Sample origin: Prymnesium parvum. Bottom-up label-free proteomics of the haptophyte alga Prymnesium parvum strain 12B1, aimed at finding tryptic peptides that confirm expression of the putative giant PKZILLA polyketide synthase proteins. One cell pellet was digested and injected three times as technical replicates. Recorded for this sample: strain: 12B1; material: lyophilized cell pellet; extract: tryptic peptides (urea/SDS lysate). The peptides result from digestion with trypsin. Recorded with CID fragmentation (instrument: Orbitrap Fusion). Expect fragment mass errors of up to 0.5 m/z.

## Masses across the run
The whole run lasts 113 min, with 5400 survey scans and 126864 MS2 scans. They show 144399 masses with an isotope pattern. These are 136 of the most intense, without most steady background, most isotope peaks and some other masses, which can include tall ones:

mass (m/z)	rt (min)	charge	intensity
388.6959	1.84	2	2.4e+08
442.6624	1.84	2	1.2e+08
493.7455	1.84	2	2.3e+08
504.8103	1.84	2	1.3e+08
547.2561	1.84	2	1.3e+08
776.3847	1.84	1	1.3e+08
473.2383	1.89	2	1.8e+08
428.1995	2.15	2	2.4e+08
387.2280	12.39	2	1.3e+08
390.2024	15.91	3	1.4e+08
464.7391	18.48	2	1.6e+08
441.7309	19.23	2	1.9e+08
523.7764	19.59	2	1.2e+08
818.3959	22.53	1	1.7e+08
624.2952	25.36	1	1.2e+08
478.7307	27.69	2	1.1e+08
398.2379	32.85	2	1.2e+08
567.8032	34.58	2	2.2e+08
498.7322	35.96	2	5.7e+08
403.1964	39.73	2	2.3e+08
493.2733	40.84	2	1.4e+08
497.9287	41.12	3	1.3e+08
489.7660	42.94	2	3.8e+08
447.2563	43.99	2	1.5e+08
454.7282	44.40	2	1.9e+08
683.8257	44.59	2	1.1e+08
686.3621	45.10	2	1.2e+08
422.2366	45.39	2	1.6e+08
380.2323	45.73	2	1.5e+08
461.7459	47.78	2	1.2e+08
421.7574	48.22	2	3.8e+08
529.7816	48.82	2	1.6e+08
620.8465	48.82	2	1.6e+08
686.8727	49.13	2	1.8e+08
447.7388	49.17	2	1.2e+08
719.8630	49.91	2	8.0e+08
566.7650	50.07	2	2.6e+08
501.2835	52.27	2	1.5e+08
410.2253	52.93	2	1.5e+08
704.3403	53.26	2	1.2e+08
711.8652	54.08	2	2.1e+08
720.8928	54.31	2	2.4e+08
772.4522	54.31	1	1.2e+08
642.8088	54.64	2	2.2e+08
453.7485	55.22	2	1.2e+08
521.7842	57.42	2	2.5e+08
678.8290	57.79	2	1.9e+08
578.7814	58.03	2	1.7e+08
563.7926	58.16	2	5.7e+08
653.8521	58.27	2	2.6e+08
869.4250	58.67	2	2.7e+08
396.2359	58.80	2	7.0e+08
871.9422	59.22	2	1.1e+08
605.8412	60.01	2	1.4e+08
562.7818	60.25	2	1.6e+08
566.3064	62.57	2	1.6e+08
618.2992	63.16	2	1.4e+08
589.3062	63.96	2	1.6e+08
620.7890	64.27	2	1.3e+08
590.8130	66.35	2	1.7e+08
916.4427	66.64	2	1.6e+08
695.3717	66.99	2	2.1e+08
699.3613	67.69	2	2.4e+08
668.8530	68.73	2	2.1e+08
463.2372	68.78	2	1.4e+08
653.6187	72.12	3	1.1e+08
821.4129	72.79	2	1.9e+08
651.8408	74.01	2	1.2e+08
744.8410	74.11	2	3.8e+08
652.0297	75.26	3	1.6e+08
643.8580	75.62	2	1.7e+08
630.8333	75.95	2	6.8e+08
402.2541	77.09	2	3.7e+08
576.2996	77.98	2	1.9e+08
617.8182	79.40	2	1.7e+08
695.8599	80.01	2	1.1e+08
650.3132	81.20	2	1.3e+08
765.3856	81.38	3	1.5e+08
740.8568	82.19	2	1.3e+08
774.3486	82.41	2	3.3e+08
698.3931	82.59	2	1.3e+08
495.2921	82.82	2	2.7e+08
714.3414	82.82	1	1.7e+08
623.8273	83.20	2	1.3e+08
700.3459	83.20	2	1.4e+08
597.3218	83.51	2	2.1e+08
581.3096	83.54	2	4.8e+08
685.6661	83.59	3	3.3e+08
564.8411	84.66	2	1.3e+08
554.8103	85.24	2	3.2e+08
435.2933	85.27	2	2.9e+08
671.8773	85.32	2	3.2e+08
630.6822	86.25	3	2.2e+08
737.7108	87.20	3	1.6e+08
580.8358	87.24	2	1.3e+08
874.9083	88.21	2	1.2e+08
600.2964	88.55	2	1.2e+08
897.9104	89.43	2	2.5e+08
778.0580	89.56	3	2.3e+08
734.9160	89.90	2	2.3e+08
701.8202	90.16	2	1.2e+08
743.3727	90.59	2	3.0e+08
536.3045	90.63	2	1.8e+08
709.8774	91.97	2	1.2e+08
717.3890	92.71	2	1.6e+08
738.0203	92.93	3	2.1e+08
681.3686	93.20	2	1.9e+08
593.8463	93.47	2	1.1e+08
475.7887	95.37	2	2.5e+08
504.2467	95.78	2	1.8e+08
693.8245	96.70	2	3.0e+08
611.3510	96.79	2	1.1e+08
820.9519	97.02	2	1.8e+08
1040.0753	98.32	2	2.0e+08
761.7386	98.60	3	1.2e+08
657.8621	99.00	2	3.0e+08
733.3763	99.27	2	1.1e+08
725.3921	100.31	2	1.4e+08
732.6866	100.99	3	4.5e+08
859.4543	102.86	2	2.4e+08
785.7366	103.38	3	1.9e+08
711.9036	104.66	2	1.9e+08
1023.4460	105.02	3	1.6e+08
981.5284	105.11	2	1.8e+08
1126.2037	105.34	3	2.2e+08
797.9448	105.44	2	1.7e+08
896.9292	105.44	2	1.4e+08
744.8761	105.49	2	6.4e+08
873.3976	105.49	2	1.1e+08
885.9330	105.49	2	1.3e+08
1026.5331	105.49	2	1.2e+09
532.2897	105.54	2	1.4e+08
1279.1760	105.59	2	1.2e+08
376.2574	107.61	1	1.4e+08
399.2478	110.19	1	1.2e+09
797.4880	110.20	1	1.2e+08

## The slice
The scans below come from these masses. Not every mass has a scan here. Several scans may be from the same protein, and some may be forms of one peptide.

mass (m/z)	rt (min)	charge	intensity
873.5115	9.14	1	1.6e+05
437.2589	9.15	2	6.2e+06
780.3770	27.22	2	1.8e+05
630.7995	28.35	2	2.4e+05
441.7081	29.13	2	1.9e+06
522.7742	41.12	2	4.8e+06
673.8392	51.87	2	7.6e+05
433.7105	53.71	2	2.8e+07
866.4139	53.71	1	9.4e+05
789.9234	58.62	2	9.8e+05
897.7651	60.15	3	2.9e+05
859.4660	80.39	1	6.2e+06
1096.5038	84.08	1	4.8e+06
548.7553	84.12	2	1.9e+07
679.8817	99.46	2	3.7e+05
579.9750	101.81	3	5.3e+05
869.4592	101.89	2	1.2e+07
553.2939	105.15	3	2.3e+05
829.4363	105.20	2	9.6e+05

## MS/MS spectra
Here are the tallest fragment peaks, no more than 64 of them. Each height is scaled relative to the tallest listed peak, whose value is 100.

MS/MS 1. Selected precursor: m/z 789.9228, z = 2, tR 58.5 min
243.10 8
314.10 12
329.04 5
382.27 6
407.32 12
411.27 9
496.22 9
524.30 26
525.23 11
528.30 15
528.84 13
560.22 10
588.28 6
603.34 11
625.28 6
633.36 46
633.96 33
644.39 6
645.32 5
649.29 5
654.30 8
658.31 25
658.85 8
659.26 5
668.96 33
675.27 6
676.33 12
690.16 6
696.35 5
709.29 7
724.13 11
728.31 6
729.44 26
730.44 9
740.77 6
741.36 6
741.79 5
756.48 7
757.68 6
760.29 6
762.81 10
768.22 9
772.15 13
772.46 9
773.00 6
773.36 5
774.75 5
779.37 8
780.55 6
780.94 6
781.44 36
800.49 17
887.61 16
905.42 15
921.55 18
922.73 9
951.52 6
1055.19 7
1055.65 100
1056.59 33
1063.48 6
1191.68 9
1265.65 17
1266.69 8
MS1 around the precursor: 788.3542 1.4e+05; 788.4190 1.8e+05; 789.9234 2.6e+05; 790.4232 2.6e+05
Peak annotations: 658.31 = y_7, 729.44 = y_8, 800.49 = y_9, 887.61 = y_10, 1055.65 = y_12, 528.30 = y_12(2+), 1265.65 = y_14, 633.36 = y_14(2+), 668.96 = y_15(2+), 243.10 = b_2, 314.10 = b_3, 411.27 = b_4, 524.30 = b_5, 779.37 = b_8, 921.55 = b_10, 603.34 = b_6-18, 496.22 = a_5, 780.94 = precursor-18(2+), 525.23 = b_5 iso1, 730.44 = y_8 iso1, 922.73 = b_10 iso1, 1056.59 = y_12 iso1, 1266.69 = y_14 iso1
Putative peptide: LEAPLPASAAGPSQAAK [99%]
From: Uncharacterized protein (AB1Y20_023613, A0AB34JHC6)

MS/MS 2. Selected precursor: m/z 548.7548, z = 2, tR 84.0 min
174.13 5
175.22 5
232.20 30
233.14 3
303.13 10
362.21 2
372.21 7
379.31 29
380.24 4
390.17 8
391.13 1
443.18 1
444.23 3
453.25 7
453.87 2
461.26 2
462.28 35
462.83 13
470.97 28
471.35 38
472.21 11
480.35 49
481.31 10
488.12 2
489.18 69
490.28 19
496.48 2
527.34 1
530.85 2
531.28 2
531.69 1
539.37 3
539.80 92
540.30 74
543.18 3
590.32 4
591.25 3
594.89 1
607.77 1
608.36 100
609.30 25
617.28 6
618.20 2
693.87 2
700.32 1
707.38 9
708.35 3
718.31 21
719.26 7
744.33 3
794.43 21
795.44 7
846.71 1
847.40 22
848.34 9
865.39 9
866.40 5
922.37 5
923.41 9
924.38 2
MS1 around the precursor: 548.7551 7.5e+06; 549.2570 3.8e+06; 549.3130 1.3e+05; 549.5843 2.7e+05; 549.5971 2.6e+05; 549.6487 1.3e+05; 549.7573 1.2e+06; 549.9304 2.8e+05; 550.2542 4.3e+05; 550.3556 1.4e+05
Peak annotations: 232.20 = y_2, 379.31 = y_3, 480.35 = y_4, 608.36 = y_5, 707.38 = y_6, 794.43 = y_7, 923.41 = y_8, 462.28 = y_8(2+), 174.13 = b_1, 303.13 = b_2, 390.17 = b_3, 489.18 = b_4, 617.28 = b_5, 718.31 = b_6, 865.39 = b_7, 922.37 = b_8, 590.32 = y_5-18, 372.21 = b_3-18, 700.32 = b_6-18, 847.40 = b_7-18, 461.26 = a_4, 539.80 = precursor-18(2+), 380.24 = y_3 iso1, 391.13 = b_3 iso1, 481.31 = y_4 iso1, 490.28 = b_4 iso1, 609.30 = y_5 iso1, 618.20 = b_5 iso1, 708.35 = y_6 iso1, 719.26 = b_6 iso1, 795.44 = y_7 iso1, 866.40 = b_7 iso1, 924.38 = y_8 iso1
Putative peptide: [Acetyl]-MESVQTFGR [99%]
From: 40S ribosomal protein S16 (AB1Y20_002025, A0AB34J7Y0)

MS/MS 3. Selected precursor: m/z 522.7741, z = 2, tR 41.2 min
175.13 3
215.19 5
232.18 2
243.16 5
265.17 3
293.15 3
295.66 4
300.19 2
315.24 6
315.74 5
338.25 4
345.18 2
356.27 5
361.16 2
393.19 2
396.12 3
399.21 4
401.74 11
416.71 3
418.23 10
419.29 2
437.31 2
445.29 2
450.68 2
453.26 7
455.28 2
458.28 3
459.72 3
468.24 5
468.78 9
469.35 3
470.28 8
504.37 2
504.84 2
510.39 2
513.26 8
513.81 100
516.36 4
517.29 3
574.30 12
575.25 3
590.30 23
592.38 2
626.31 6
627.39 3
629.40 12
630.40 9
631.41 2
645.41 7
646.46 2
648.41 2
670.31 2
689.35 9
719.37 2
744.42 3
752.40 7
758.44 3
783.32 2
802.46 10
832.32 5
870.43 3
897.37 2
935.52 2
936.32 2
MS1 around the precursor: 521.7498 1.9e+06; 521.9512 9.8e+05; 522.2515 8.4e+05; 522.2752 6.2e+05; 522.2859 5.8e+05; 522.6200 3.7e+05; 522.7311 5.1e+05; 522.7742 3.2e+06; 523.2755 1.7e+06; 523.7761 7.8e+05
Peak annotations: 175.13 = y_1, 453.26 = y_3, 590.30 = y_4, 295.66 = y_4(2+), 689.35 = y_5, 345.18 = y_5(2+), 802.46 = y_6, 401.74 = y_6(2+), 458.28 = y_7(2+), 243.16 = b_2, 356.27 = b_3, 455.28 = b_4, 592.38 = b_5, 870.43 = b_7, 338.25 = b_3-18, 437.31 = b_4-18, 574.30 = b_5-18, 215.19 = a_2, 513.81 = precursor-18(2+), 575.25 = b_5-18 iso1
Putative peptide: EILVHYDR [99%]
From: 40S ribosomal protein S16 (AB1Y20_002025, A0AB34J7Y0)

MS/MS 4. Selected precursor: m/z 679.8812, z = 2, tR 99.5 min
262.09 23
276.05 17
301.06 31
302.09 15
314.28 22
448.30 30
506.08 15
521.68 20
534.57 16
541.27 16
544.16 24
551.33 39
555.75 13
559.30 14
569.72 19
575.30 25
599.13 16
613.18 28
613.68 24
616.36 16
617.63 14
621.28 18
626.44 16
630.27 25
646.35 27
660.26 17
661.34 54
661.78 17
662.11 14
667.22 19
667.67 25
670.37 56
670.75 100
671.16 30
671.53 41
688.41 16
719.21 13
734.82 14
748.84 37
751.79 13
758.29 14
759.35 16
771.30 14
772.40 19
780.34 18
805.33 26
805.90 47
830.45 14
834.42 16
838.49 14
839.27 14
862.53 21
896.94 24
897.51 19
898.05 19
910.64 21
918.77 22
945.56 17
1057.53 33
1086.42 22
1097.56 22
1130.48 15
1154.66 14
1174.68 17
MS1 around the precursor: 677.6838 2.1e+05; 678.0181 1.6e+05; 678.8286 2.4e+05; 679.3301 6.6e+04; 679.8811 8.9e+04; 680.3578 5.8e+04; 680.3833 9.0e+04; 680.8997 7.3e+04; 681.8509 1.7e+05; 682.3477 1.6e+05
Peak annotations: 262.09 = y_2, 575.30 = y_5, 688.41 = y_6, 759.35 = y_7, 830.45 = y_8, 945.56 = y_9, 1174.68 = y_12, 1097.56 = b_12, 670.75 = precursor-18(2+)
Putative peptide: AIASADAALSLLSR [99%]
From: NAD(+)--protein-arginine ADP-ribosyltransferase (AB1Y20_016582, A0AB34ICW6)

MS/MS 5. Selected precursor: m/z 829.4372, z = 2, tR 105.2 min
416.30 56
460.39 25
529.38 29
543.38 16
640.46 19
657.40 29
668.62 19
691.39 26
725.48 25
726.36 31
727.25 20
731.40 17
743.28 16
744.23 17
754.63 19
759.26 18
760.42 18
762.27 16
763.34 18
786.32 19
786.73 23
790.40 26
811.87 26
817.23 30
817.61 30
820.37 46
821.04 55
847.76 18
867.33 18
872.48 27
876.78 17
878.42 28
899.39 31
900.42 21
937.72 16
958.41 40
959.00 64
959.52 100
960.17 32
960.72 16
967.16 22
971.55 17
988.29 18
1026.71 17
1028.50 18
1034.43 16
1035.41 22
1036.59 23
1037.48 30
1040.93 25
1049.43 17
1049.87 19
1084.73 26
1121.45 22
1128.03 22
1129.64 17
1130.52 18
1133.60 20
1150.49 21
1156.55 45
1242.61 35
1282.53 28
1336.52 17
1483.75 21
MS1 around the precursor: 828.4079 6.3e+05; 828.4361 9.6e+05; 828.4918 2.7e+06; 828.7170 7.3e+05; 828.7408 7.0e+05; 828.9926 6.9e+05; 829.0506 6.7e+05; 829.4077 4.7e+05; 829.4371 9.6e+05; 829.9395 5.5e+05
Peak annotations: 416.30 = y_3, 529.38 = y_4, 657.40 = y_5, 786.32 = y_6, 899.39 = y_7, 1028.50 = y_8, 543.38 = b_6, 759.26 = b_8, 872.48 = b_9, 1129.64 = b_11, 1242.61 = b_12, 1483.75 = b_14, 731.40 = a_8, 820.37 = precursor-18(2+), 900.42 = y_7 iso1
Putative peptide: AASALESEIEQLQIR [99%]
From: LisH domain-containing protein (AB1Y20_019830, A0AB34JS06)

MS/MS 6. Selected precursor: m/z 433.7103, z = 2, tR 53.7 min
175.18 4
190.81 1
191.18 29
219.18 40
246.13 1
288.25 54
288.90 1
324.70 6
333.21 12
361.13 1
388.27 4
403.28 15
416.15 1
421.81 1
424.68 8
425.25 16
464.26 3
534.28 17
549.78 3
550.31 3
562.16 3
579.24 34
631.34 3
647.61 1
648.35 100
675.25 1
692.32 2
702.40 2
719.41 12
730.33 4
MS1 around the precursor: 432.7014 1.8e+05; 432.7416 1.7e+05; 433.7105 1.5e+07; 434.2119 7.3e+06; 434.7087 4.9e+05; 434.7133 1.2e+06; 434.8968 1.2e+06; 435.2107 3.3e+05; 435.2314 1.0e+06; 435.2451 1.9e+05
Peak annotations: 175.18 = y_1, 288.25 = y_2, 403.28 = y_3, 534.28 = y_4, 648.35 = y_5, 324.70 = y_5(2+), 719.41 = y_6, 219.18 = b_2, 333.21 = b_3, 464.26 = b_4, 579.24 = b_5, 692.32 = b_6, 631.34 = y_5-17, 562.16 = b_5-17, 191.18 = a_2, 424.68 = precursor-18(2+)
Putative peptide: FANMDIR [99%]
From: 40S ribosomal protein S16 (AB1Y20_002025, A0AB34J7Y0)

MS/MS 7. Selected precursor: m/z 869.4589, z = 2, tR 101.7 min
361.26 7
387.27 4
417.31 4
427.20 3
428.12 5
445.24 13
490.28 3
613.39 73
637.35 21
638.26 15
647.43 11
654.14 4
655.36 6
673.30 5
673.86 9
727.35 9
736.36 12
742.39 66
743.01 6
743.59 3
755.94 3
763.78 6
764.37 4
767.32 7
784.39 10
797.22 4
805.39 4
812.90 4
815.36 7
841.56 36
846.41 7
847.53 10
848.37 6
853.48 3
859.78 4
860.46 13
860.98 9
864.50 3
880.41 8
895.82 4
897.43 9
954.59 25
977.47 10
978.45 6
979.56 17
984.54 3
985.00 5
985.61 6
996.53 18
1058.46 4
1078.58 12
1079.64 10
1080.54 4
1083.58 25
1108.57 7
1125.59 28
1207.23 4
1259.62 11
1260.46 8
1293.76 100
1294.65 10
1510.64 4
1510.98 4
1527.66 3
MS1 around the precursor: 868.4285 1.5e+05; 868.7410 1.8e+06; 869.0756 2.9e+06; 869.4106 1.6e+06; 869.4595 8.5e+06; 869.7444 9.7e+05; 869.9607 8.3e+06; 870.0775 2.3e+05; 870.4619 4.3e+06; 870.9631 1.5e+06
Peak annotations: 387.27 = y_3, 613.39 = y_5, 742.39 = y_6, 841.56 = y_7, 954.59 = y_8, 1083.58 = y_9, 1293.76 = y_11, 647.43 = y_11(2+), 727.35 = y_12(2+), 755.94 = y_13(2+), 812.90 = y_14(2+), 445.24 = b_4, 655.36 = b_6, 784.39 = b_7, 897.43 = b_8, 996.53 = b_9, 1125.59 = b_10, 427.20 = b_4-18, 428.12 = b_4-17, 637.35 = b_6-18, 767.32 = b_7-17, 880.41 = b_8-17, 979.56 = b_9-17, 1108.57 = b_10-17, 417.31 = a_4, 860.46 = precursor-18(2+), 1294.65 = y_11 iso1
Putative peptide: INGC[Carbamidomethyl]PIELVEPEVLR [99%]
From: 40S ribosomal protein S16 (AB1Y20_002025, A0AB34J7Y0)

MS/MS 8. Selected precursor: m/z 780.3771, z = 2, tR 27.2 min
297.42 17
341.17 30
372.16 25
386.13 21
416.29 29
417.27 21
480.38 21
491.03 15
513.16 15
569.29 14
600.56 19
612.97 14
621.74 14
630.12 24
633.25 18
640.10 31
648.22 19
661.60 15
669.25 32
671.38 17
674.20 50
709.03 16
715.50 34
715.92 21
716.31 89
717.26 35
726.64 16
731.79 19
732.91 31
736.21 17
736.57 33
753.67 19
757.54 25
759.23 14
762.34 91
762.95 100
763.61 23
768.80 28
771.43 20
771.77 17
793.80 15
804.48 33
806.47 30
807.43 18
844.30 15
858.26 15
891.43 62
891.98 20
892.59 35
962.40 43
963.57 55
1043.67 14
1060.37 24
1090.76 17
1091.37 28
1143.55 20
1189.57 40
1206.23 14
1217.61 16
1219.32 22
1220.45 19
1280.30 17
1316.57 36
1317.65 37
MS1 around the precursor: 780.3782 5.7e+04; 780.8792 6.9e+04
Peak annotations: 372.16 = y_3, 804.48 = y_7, 891.43 = y_8, 962.40 = y_9, 674.20 = y_12(2+), 341.17 = b_3, 669.25 = b_6, 1316.57 = b_12, 771.43 = precursor-18(2+), 1317.65 = b_12 iso1
Putative peptide: VLQEQASSSEEQPK [99%]
From: EGF-like domain-containing protein (AB1Y20_009449, A0AB34K4C7)

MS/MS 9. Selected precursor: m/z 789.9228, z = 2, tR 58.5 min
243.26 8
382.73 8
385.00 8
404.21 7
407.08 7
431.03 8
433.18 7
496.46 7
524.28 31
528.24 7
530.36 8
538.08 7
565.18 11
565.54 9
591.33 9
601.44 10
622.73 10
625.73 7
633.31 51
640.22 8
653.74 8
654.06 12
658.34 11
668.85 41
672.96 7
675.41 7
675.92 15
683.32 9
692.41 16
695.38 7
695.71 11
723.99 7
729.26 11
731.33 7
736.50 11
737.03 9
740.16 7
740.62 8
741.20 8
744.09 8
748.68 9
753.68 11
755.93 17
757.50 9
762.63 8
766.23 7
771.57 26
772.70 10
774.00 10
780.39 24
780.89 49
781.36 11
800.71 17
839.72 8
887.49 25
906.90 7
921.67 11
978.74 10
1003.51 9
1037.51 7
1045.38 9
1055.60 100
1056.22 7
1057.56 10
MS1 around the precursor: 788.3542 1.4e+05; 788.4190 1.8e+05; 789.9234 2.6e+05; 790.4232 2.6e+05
The same precursor as scan 1 and at about the same time. Recurring here: that scan's y_7, y_8, y_9, y_10, y_12, y_12(2+), y_14(2+) and y_15(2+).
Peak annotations: 601.44 = y_6, 658.34 = y_7, 729.26 = y_8, 800.71 = y_9, 887.49 = y_10, 1055.60 = y_12, 528.24 = y_12(2+), 633.31 = y_14(2+), 668.85 = y_15(2+), 243.26 = b_2, 524.28 = b_5, 692.41 = b_7, 921.67 = b_10, 978.74 = b_11, 1037.51 = y_12-18, 1057.56 = b_12-18, 496.46 = a_5, 780.89 = precursor-18(2+)
Putative peptide: LEAPLPASAAGPSQAAK [99%]
From: Uncharacterized protein (AB1Y20_023613, A0AB34JHC6)

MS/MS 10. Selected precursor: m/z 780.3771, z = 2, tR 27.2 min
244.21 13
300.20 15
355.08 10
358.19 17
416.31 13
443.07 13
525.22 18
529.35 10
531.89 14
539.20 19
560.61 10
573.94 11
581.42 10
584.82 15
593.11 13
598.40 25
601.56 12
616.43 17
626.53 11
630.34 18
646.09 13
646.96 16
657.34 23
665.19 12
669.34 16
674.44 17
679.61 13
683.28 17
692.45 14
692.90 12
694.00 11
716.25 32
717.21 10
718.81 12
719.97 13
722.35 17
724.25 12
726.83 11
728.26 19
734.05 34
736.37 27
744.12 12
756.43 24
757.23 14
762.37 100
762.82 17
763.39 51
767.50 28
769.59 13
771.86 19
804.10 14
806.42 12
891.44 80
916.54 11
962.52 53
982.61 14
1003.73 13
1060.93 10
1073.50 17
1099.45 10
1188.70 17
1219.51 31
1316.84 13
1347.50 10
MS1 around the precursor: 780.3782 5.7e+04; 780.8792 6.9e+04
The same precursor as scan 8 and at about the same time. Recurring here: scan 8's b_6, y_8, y_9 and y_12(2+).
Peak annotations: 244.21 = y_2, 630.34 = y_5, 891.44 = y_8, 962.52 = y_9, 1219.51 = y_11, 1347.50 = y_12, 674.44 = y_12(2+), 598.40 = b_5, 669.34 = b_6, 756.43 = b_7, 1188.70 = b_11, 1073.50 = y_10-17, 581.42 = b_5-17
Putative peptide: VLQEQASSSEEQPK [99%]
From: EGF-like domain-containing protein (AB1Y20_009449, A0AB34K4C7)

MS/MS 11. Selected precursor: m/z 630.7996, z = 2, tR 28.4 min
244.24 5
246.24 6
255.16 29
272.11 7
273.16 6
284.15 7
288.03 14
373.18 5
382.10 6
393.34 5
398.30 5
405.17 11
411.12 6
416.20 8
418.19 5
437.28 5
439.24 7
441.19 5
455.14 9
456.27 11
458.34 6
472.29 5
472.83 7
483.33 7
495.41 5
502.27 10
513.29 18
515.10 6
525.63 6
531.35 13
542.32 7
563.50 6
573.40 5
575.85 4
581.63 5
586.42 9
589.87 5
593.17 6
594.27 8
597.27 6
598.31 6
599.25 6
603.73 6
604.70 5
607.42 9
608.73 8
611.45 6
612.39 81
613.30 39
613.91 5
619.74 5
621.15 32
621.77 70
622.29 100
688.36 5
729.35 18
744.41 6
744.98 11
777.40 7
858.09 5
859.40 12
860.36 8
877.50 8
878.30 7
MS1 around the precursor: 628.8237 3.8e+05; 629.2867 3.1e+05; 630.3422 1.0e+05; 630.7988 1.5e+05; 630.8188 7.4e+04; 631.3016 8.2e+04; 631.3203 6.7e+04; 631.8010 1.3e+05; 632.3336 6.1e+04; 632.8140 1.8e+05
Peak annotations: no assignments
Putative peptide: no confident match

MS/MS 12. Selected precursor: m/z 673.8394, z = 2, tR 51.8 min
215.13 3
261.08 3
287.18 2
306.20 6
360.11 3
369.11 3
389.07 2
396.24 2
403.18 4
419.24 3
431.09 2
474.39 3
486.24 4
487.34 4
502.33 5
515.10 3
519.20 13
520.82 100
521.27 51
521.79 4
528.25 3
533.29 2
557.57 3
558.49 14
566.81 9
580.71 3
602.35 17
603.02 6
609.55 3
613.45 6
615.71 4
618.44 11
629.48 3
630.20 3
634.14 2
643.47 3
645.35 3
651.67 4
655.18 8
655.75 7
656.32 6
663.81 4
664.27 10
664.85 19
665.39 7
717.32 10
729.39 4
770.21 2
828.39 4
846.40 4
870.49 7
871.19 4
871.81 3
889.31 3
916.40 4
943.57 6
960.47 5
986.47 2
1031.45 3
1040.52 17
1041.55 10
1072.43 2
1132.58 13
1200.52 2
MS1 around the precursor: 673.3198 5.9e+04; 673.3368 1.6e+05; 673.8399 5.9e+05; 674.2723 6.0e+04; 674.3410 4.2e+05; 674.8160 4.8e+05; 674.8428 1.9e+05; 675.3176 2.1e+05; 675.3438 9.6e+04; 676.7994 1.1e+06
Peak annotations: 519.20 = y_4, 618.44 = y_5, 717.32 = y_6, 846.40 = y_7, 960.47 = y_8, 1031.45 = y_9, 1132.58 = y_10, 566.81 = y_10(2+), 215.13 = b_2, 630.20 = b_6, 729.39 = b_7, 1200.52 = b_11, 502.33 = y_4-17, 369.11 = b_4-18, 602.35 = a_6, 664.85 = precursor-18(2+)
Putative peptide: TLTANEVVDQEK [99%]
From: Uncharacterized protein (AB1Y20_020066, A0AB34JWW5)

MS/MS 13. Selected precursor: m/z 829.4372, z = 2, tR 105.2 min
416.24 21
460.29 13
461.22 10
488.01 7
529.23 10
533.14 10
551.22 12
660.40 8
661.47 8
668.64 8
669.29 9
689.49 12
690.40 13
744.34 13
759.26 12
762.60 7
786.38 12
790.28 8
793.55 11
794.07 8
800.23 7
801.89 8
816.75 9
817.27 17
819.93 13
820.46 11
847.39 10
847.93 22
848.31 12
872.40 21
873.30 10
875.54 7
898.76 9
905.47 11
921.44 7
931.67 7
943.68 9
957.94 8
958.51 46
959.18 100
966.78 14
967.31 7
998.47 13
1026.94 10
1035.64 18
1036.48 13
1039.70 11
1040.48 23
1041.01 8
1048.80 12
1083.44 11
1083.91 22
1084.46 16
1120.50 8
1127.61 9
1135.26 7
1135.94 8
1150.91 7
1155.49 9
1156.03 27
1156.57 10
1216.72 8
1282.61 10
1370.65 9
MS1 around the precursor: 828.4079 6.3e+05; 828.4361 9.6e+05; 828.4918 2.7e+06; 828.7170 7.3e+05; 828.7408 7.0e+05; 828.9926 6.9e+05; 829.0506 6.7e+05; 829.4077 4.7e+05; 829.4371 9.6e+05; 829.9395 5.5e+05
The same precursor as scan 5 and at about the same time. The peaks in common include that scan's b_8, b_9, y_3, y_4 and y_6.
Peak annotations: 416.24 = y_3, 529.23 = y_4, 786.38 = y_6, 794.07 = y_14(2+), 759.26 = b_8, 872.40 = b_9, 1370.65 = b_13, 820.46 = precursor-18(2+), 873.30 = b_9 iso1
Putative peptide: AASALESEIEQLQIR [90%]
From: LisH domain-containing protein (AB1Y20_019830, A0AB34JS06)

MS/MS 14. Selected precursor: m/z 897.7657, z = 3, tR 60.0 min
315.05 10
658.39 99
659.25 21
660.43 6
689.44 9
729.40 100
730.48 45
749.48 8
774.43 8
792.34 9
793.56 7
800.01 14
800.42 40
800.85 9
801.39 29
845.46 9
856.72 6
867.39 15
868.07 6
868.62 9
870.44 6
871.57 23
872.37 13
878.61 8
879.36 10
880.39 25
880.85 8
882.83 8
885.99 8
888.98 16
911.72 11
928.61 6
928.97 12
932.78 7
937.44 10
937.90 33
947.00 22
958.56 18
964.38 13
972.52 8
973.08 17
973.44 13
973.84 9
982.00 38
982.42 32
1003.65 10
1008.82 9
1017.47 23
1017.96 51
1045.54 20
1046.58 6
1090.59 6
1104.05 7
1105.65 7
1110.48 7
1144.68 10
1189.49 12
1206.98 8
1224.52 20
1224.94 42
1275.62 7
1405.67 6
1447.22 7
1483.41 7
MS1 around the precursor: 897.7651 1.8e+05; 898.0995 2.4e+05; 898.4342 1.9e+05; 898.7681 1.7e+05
Peak annotations: 658.39 = y_6, 729.40 = y_7, 800.42 = y_8, 871.57 = y_9, 958.56 = y_10, 1045.54 = y_11, 1144.68 = y_12, 845.46 = y_19(2+), 880.85 = y_20(2+), 1405.67 = b_15, 774.43 = b_17(2+), 867.39 = b_19(2+), 982.00 = b_22(2+), 1017.96 = b_23(2+), 1189.49 = b_26(2+), 1224.94 = b_27(2+), 937.44 = b_21-18(2+), 973.08 = b_22-18(2+), 659.25 = y_6 iso1, 730.48 = y_7 iso1, 872.37 = y_9 iso1, 1046.58 = y_11 iso1
Putative peptide: DEKLPSSSSASASSAAAVSSAAAP[Oxidation]TEAPK [25%] / DEKLPSSSSASASSAAAVSSAAAPTEAP[Oxidation]K [10%]
From: Uncharacterized protein (AB1Y20_023613, A0AB34JHC6), if the peptide is right

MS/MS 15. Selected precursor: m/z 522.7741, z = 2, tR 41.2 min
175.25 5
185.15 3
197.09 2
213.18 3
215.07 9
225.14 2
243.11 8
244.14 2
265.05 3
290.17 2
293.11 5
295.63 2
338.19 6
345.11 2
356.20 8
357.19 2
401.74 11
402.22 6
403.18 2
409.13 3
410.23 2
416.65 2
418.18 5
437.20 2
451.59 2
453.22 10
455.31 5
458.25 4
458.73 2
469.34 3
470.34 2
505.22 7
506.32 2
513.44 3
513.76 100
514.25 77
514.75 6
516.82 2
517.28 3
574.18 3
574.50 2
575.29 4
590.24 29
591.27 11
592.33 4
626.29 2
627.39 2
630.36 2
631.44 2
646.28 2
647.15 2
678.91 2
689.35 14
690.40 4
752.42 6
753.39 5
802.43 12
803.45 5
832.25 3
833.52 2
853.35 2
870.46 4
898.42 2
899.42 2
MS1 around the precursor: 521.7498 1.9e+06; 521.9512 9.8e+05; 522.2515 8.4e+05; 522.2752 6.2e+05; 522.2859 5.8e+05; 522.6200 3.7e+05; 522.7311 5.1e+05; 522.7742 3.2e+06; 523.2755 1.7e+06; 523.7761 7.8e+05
Same precursor as scan 3 and at about the same time. Shared peaks include scan 3's b_7, y_1, y_3, y_4, y_5, y_6, y_6(2+) and y_7(2+).
Peak annotations: 175.25 = y_1, 290.17 = y_2, 453.22 = y_3, 590.24 = y_4, 689.35 = y_5, 802.43 = y_6, 401.74 = y_6(2+), 458.25 = y_7(2+), 243.11 = b_2, 356.20 = b_3, 455.31 = b_4, 592.33 = b_5, 870.46 = b_7, 225.14 = b_2-18, 338.19 = b_3-18, 437.20 = b_4-18, 215.07 = a_2, 513.76 = precursor-18(2+), 357.19 = b_3 iso1, 591.27 = y_4 iso1, 690.40 = y_5 iso1, 803.45 = y_6 iso1
Putative peptide: EILVHYDR [99%]
From: 40S ribosomal protein S16 (AB1Y20_002025, A0AB34J7Y0)

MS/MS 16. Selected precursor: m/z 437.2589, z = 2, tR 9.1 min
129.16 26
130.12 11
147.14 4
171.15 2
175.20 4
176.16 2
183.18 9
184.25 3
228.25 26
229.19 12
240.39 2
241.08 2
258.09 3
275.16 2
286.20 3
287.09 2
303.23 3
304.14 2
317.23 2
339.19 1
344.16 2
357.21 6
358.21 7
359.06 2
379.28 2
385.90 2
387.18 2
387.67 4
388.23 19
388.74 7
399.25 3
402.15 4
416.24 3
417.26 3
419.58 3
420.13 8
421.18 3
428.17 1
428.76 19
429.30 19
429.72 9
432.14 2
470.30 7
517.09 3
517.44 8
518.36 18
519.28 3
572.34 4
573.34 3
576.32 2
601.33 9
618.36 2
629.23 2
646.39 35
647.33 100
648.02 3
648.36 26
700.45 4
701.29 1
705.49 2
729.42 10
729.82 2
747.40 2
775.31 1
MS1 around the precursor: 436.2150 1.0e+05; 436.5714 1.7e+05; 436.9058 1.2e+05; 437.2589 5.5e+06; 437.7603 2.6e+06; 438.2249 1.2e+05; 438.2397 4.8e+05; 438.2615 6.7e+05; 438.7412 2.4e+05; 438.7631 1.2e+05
Peak annotations: 175.20 = y_1, 303.23 = y_2, 517.44 = y_4, 646.39 = y_5, 129.16 = b_2, 228.25 = b_3, 357.21 = b_4, 470.30 = b_5
Putative peptide: GAVELTKR [99%]
From: Reverse transcriptase Ty1/copia-type domain-containing protein (AB1Y20_015498, A0AB34JYN1)

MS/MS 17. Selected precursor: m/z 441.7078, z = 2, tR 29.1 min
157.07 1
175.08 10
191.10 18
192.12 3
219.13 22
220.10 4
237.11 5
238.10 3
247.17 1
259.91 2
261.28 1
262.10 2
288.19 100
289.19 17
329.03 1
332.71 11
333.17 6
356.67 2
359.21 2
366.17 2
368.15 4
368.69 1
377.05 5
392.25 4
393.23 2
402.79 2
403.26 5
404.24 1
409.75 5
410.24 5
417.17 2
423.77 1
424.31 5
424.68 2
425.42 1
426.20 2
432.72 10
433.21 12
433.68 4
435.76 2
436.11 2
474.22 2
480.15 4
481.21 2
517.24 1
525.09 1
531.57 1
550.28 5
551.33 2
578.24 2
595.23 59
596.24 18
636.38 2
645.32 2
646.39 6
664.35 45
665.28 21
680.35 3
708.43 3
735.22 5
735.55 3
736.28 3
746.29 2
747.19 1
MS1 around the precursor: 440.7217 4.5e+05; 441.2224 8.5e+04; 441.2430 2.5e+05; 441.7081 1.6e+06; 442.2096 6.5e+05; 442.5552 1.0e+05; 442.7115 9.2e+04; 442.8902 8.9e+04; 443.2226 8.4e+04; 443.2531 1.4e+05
Against scan 6, the neutral mass is about 16.00 Da heavier. The peaks in common include scan 6's b_2, b_3, y_1, y_2 and y_3. Moved by the same mass: scan 6's b_4 to 480.15, b_5 to 595.23, b_6 to 708.43, y_4 to 550.28, y_5 to 664.35.
Peak annotations: 175.08 = y_1, 288.19 = y_2, 403.26 = y_3, 550.28 = y_4, 664.35 = y_5, 332.71 = y_5(2+), 368.15 = y_6(2+), 219.13 = b_2, 333.17 = b_3, 480.15 = b_4, 595.23 = b_5, 708.43 = b_6, 646.39 = y_5-18, 578.24 = b_5-17, 191.10 = a_2, 680.35 = a_6, 432.72 = precursor-18(2+), 404.24 = y_3 iso1, 551.33 = y_4 iso1, 596.24 = b_5 iso1, 665.28 = y_5 iso1
Putative peptide: FANM[Oxidation]DIR [70%] / M[Oxidation]AFNDLR [30%]
From: 40S ribosomal protein S16 (AB1Y20_002025, A0AB34J7Y0), if the peptide is right

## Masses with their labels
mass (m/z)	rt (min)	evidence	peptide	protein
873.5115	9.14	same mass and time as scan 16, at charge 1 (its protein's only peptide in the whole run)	GAVELTKR	Reverse transcriptase Ty1/copia-type domain-containing protein (A0AB34JYN1) (rests on one peptide)
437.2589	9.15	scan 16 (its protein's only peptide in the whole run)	GAVELTKR	Reverse transcriptase Ty1/copia-type domain-containing protein (A0AB34JYN1) (rests on one peptide)
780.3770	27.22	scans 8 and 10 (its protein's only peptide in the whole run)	VLQEQASSSEEQPK	EGF-like domain-containing protein (A0AB34K4C7) (rests on one peptide)
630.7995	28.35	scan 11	unassigned	-
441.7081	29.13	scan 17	FANM[Oxidation]DIR (uncertain)	40S ribosomal protein S16 (A0AB34J7Y0), if the peptide is right
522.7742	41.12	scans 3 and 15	EILVHYDR	40S ribosomal protein S16 (A0AB34J7Y0)
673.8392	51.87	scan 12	TLTANEVVDQEK	Uncharacterized protein (A0AB34JWW5)
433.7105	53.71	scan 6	FANMDIR	40S ribosomal protein S16 (A0AB34J7Y0)
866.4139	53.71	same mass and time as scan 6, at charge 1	FANMDIR	40S ribosomal protein S16 (A0AB34J7Y0)
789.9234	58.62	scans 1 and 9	LEAPLPASAAGPSQAAK	Uncharacterized protein (A0AB34JHC6)
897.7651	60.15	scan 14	DEKLPSSSSASASSAAAVSSAAAP[Oxidation]TEAPK (only a guess)	Uncharacterized protein (A0AB34JHC6), if the peptide is right
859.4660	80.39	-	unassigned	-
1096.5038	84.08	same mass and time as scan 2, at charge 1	[Acetyl]-MESVQTFGR	40S ribosomal protein S16 (A0AB34J7Y0)
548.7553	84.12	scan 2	[Acetyl]-MESVQTFGR	40S ribosomal protein S16 (A0AB34J7Y0)
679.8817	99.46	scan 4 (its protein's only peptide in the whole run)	AIASADAALSLLSR	NAD(+)--protein-arginine ADP-ribosyltransferase (A0AB34ICW6) (rests on one peptide)
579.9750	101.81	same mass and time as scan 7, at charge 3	INGC[Carbamidomethyl]PIELVEPEVLR	40S ribosomal protein S16 (A0AB34J7Y0)
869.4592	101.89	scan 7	INGC[Carbamidomethyl]PIELVEPEVLR	40S ribosomal protein S16 (A0AB34J7Y0)
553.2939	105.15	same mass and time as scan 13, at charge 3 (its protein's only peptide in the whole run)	AASALESEIEQLQIR	LisH domain-containing protein (A0AB34JS06) (rests on one peptide)
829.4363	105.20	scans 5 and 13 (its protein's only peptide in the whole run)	AASALESEIEQLQIR	LisH domain-containing protein (A0AB34JS06) (rests on one peptide)

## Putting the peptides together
- Scans 2, 3, 6, 7 and 15: 4 peptides of 40S ribosomal protein S16 (AB1Y20_002025, A0AB34J7Y0). These scans cover residues 1-9, 28-42, 57-63 and 104-111 of its 140 residues. Scan 17 may belong here too.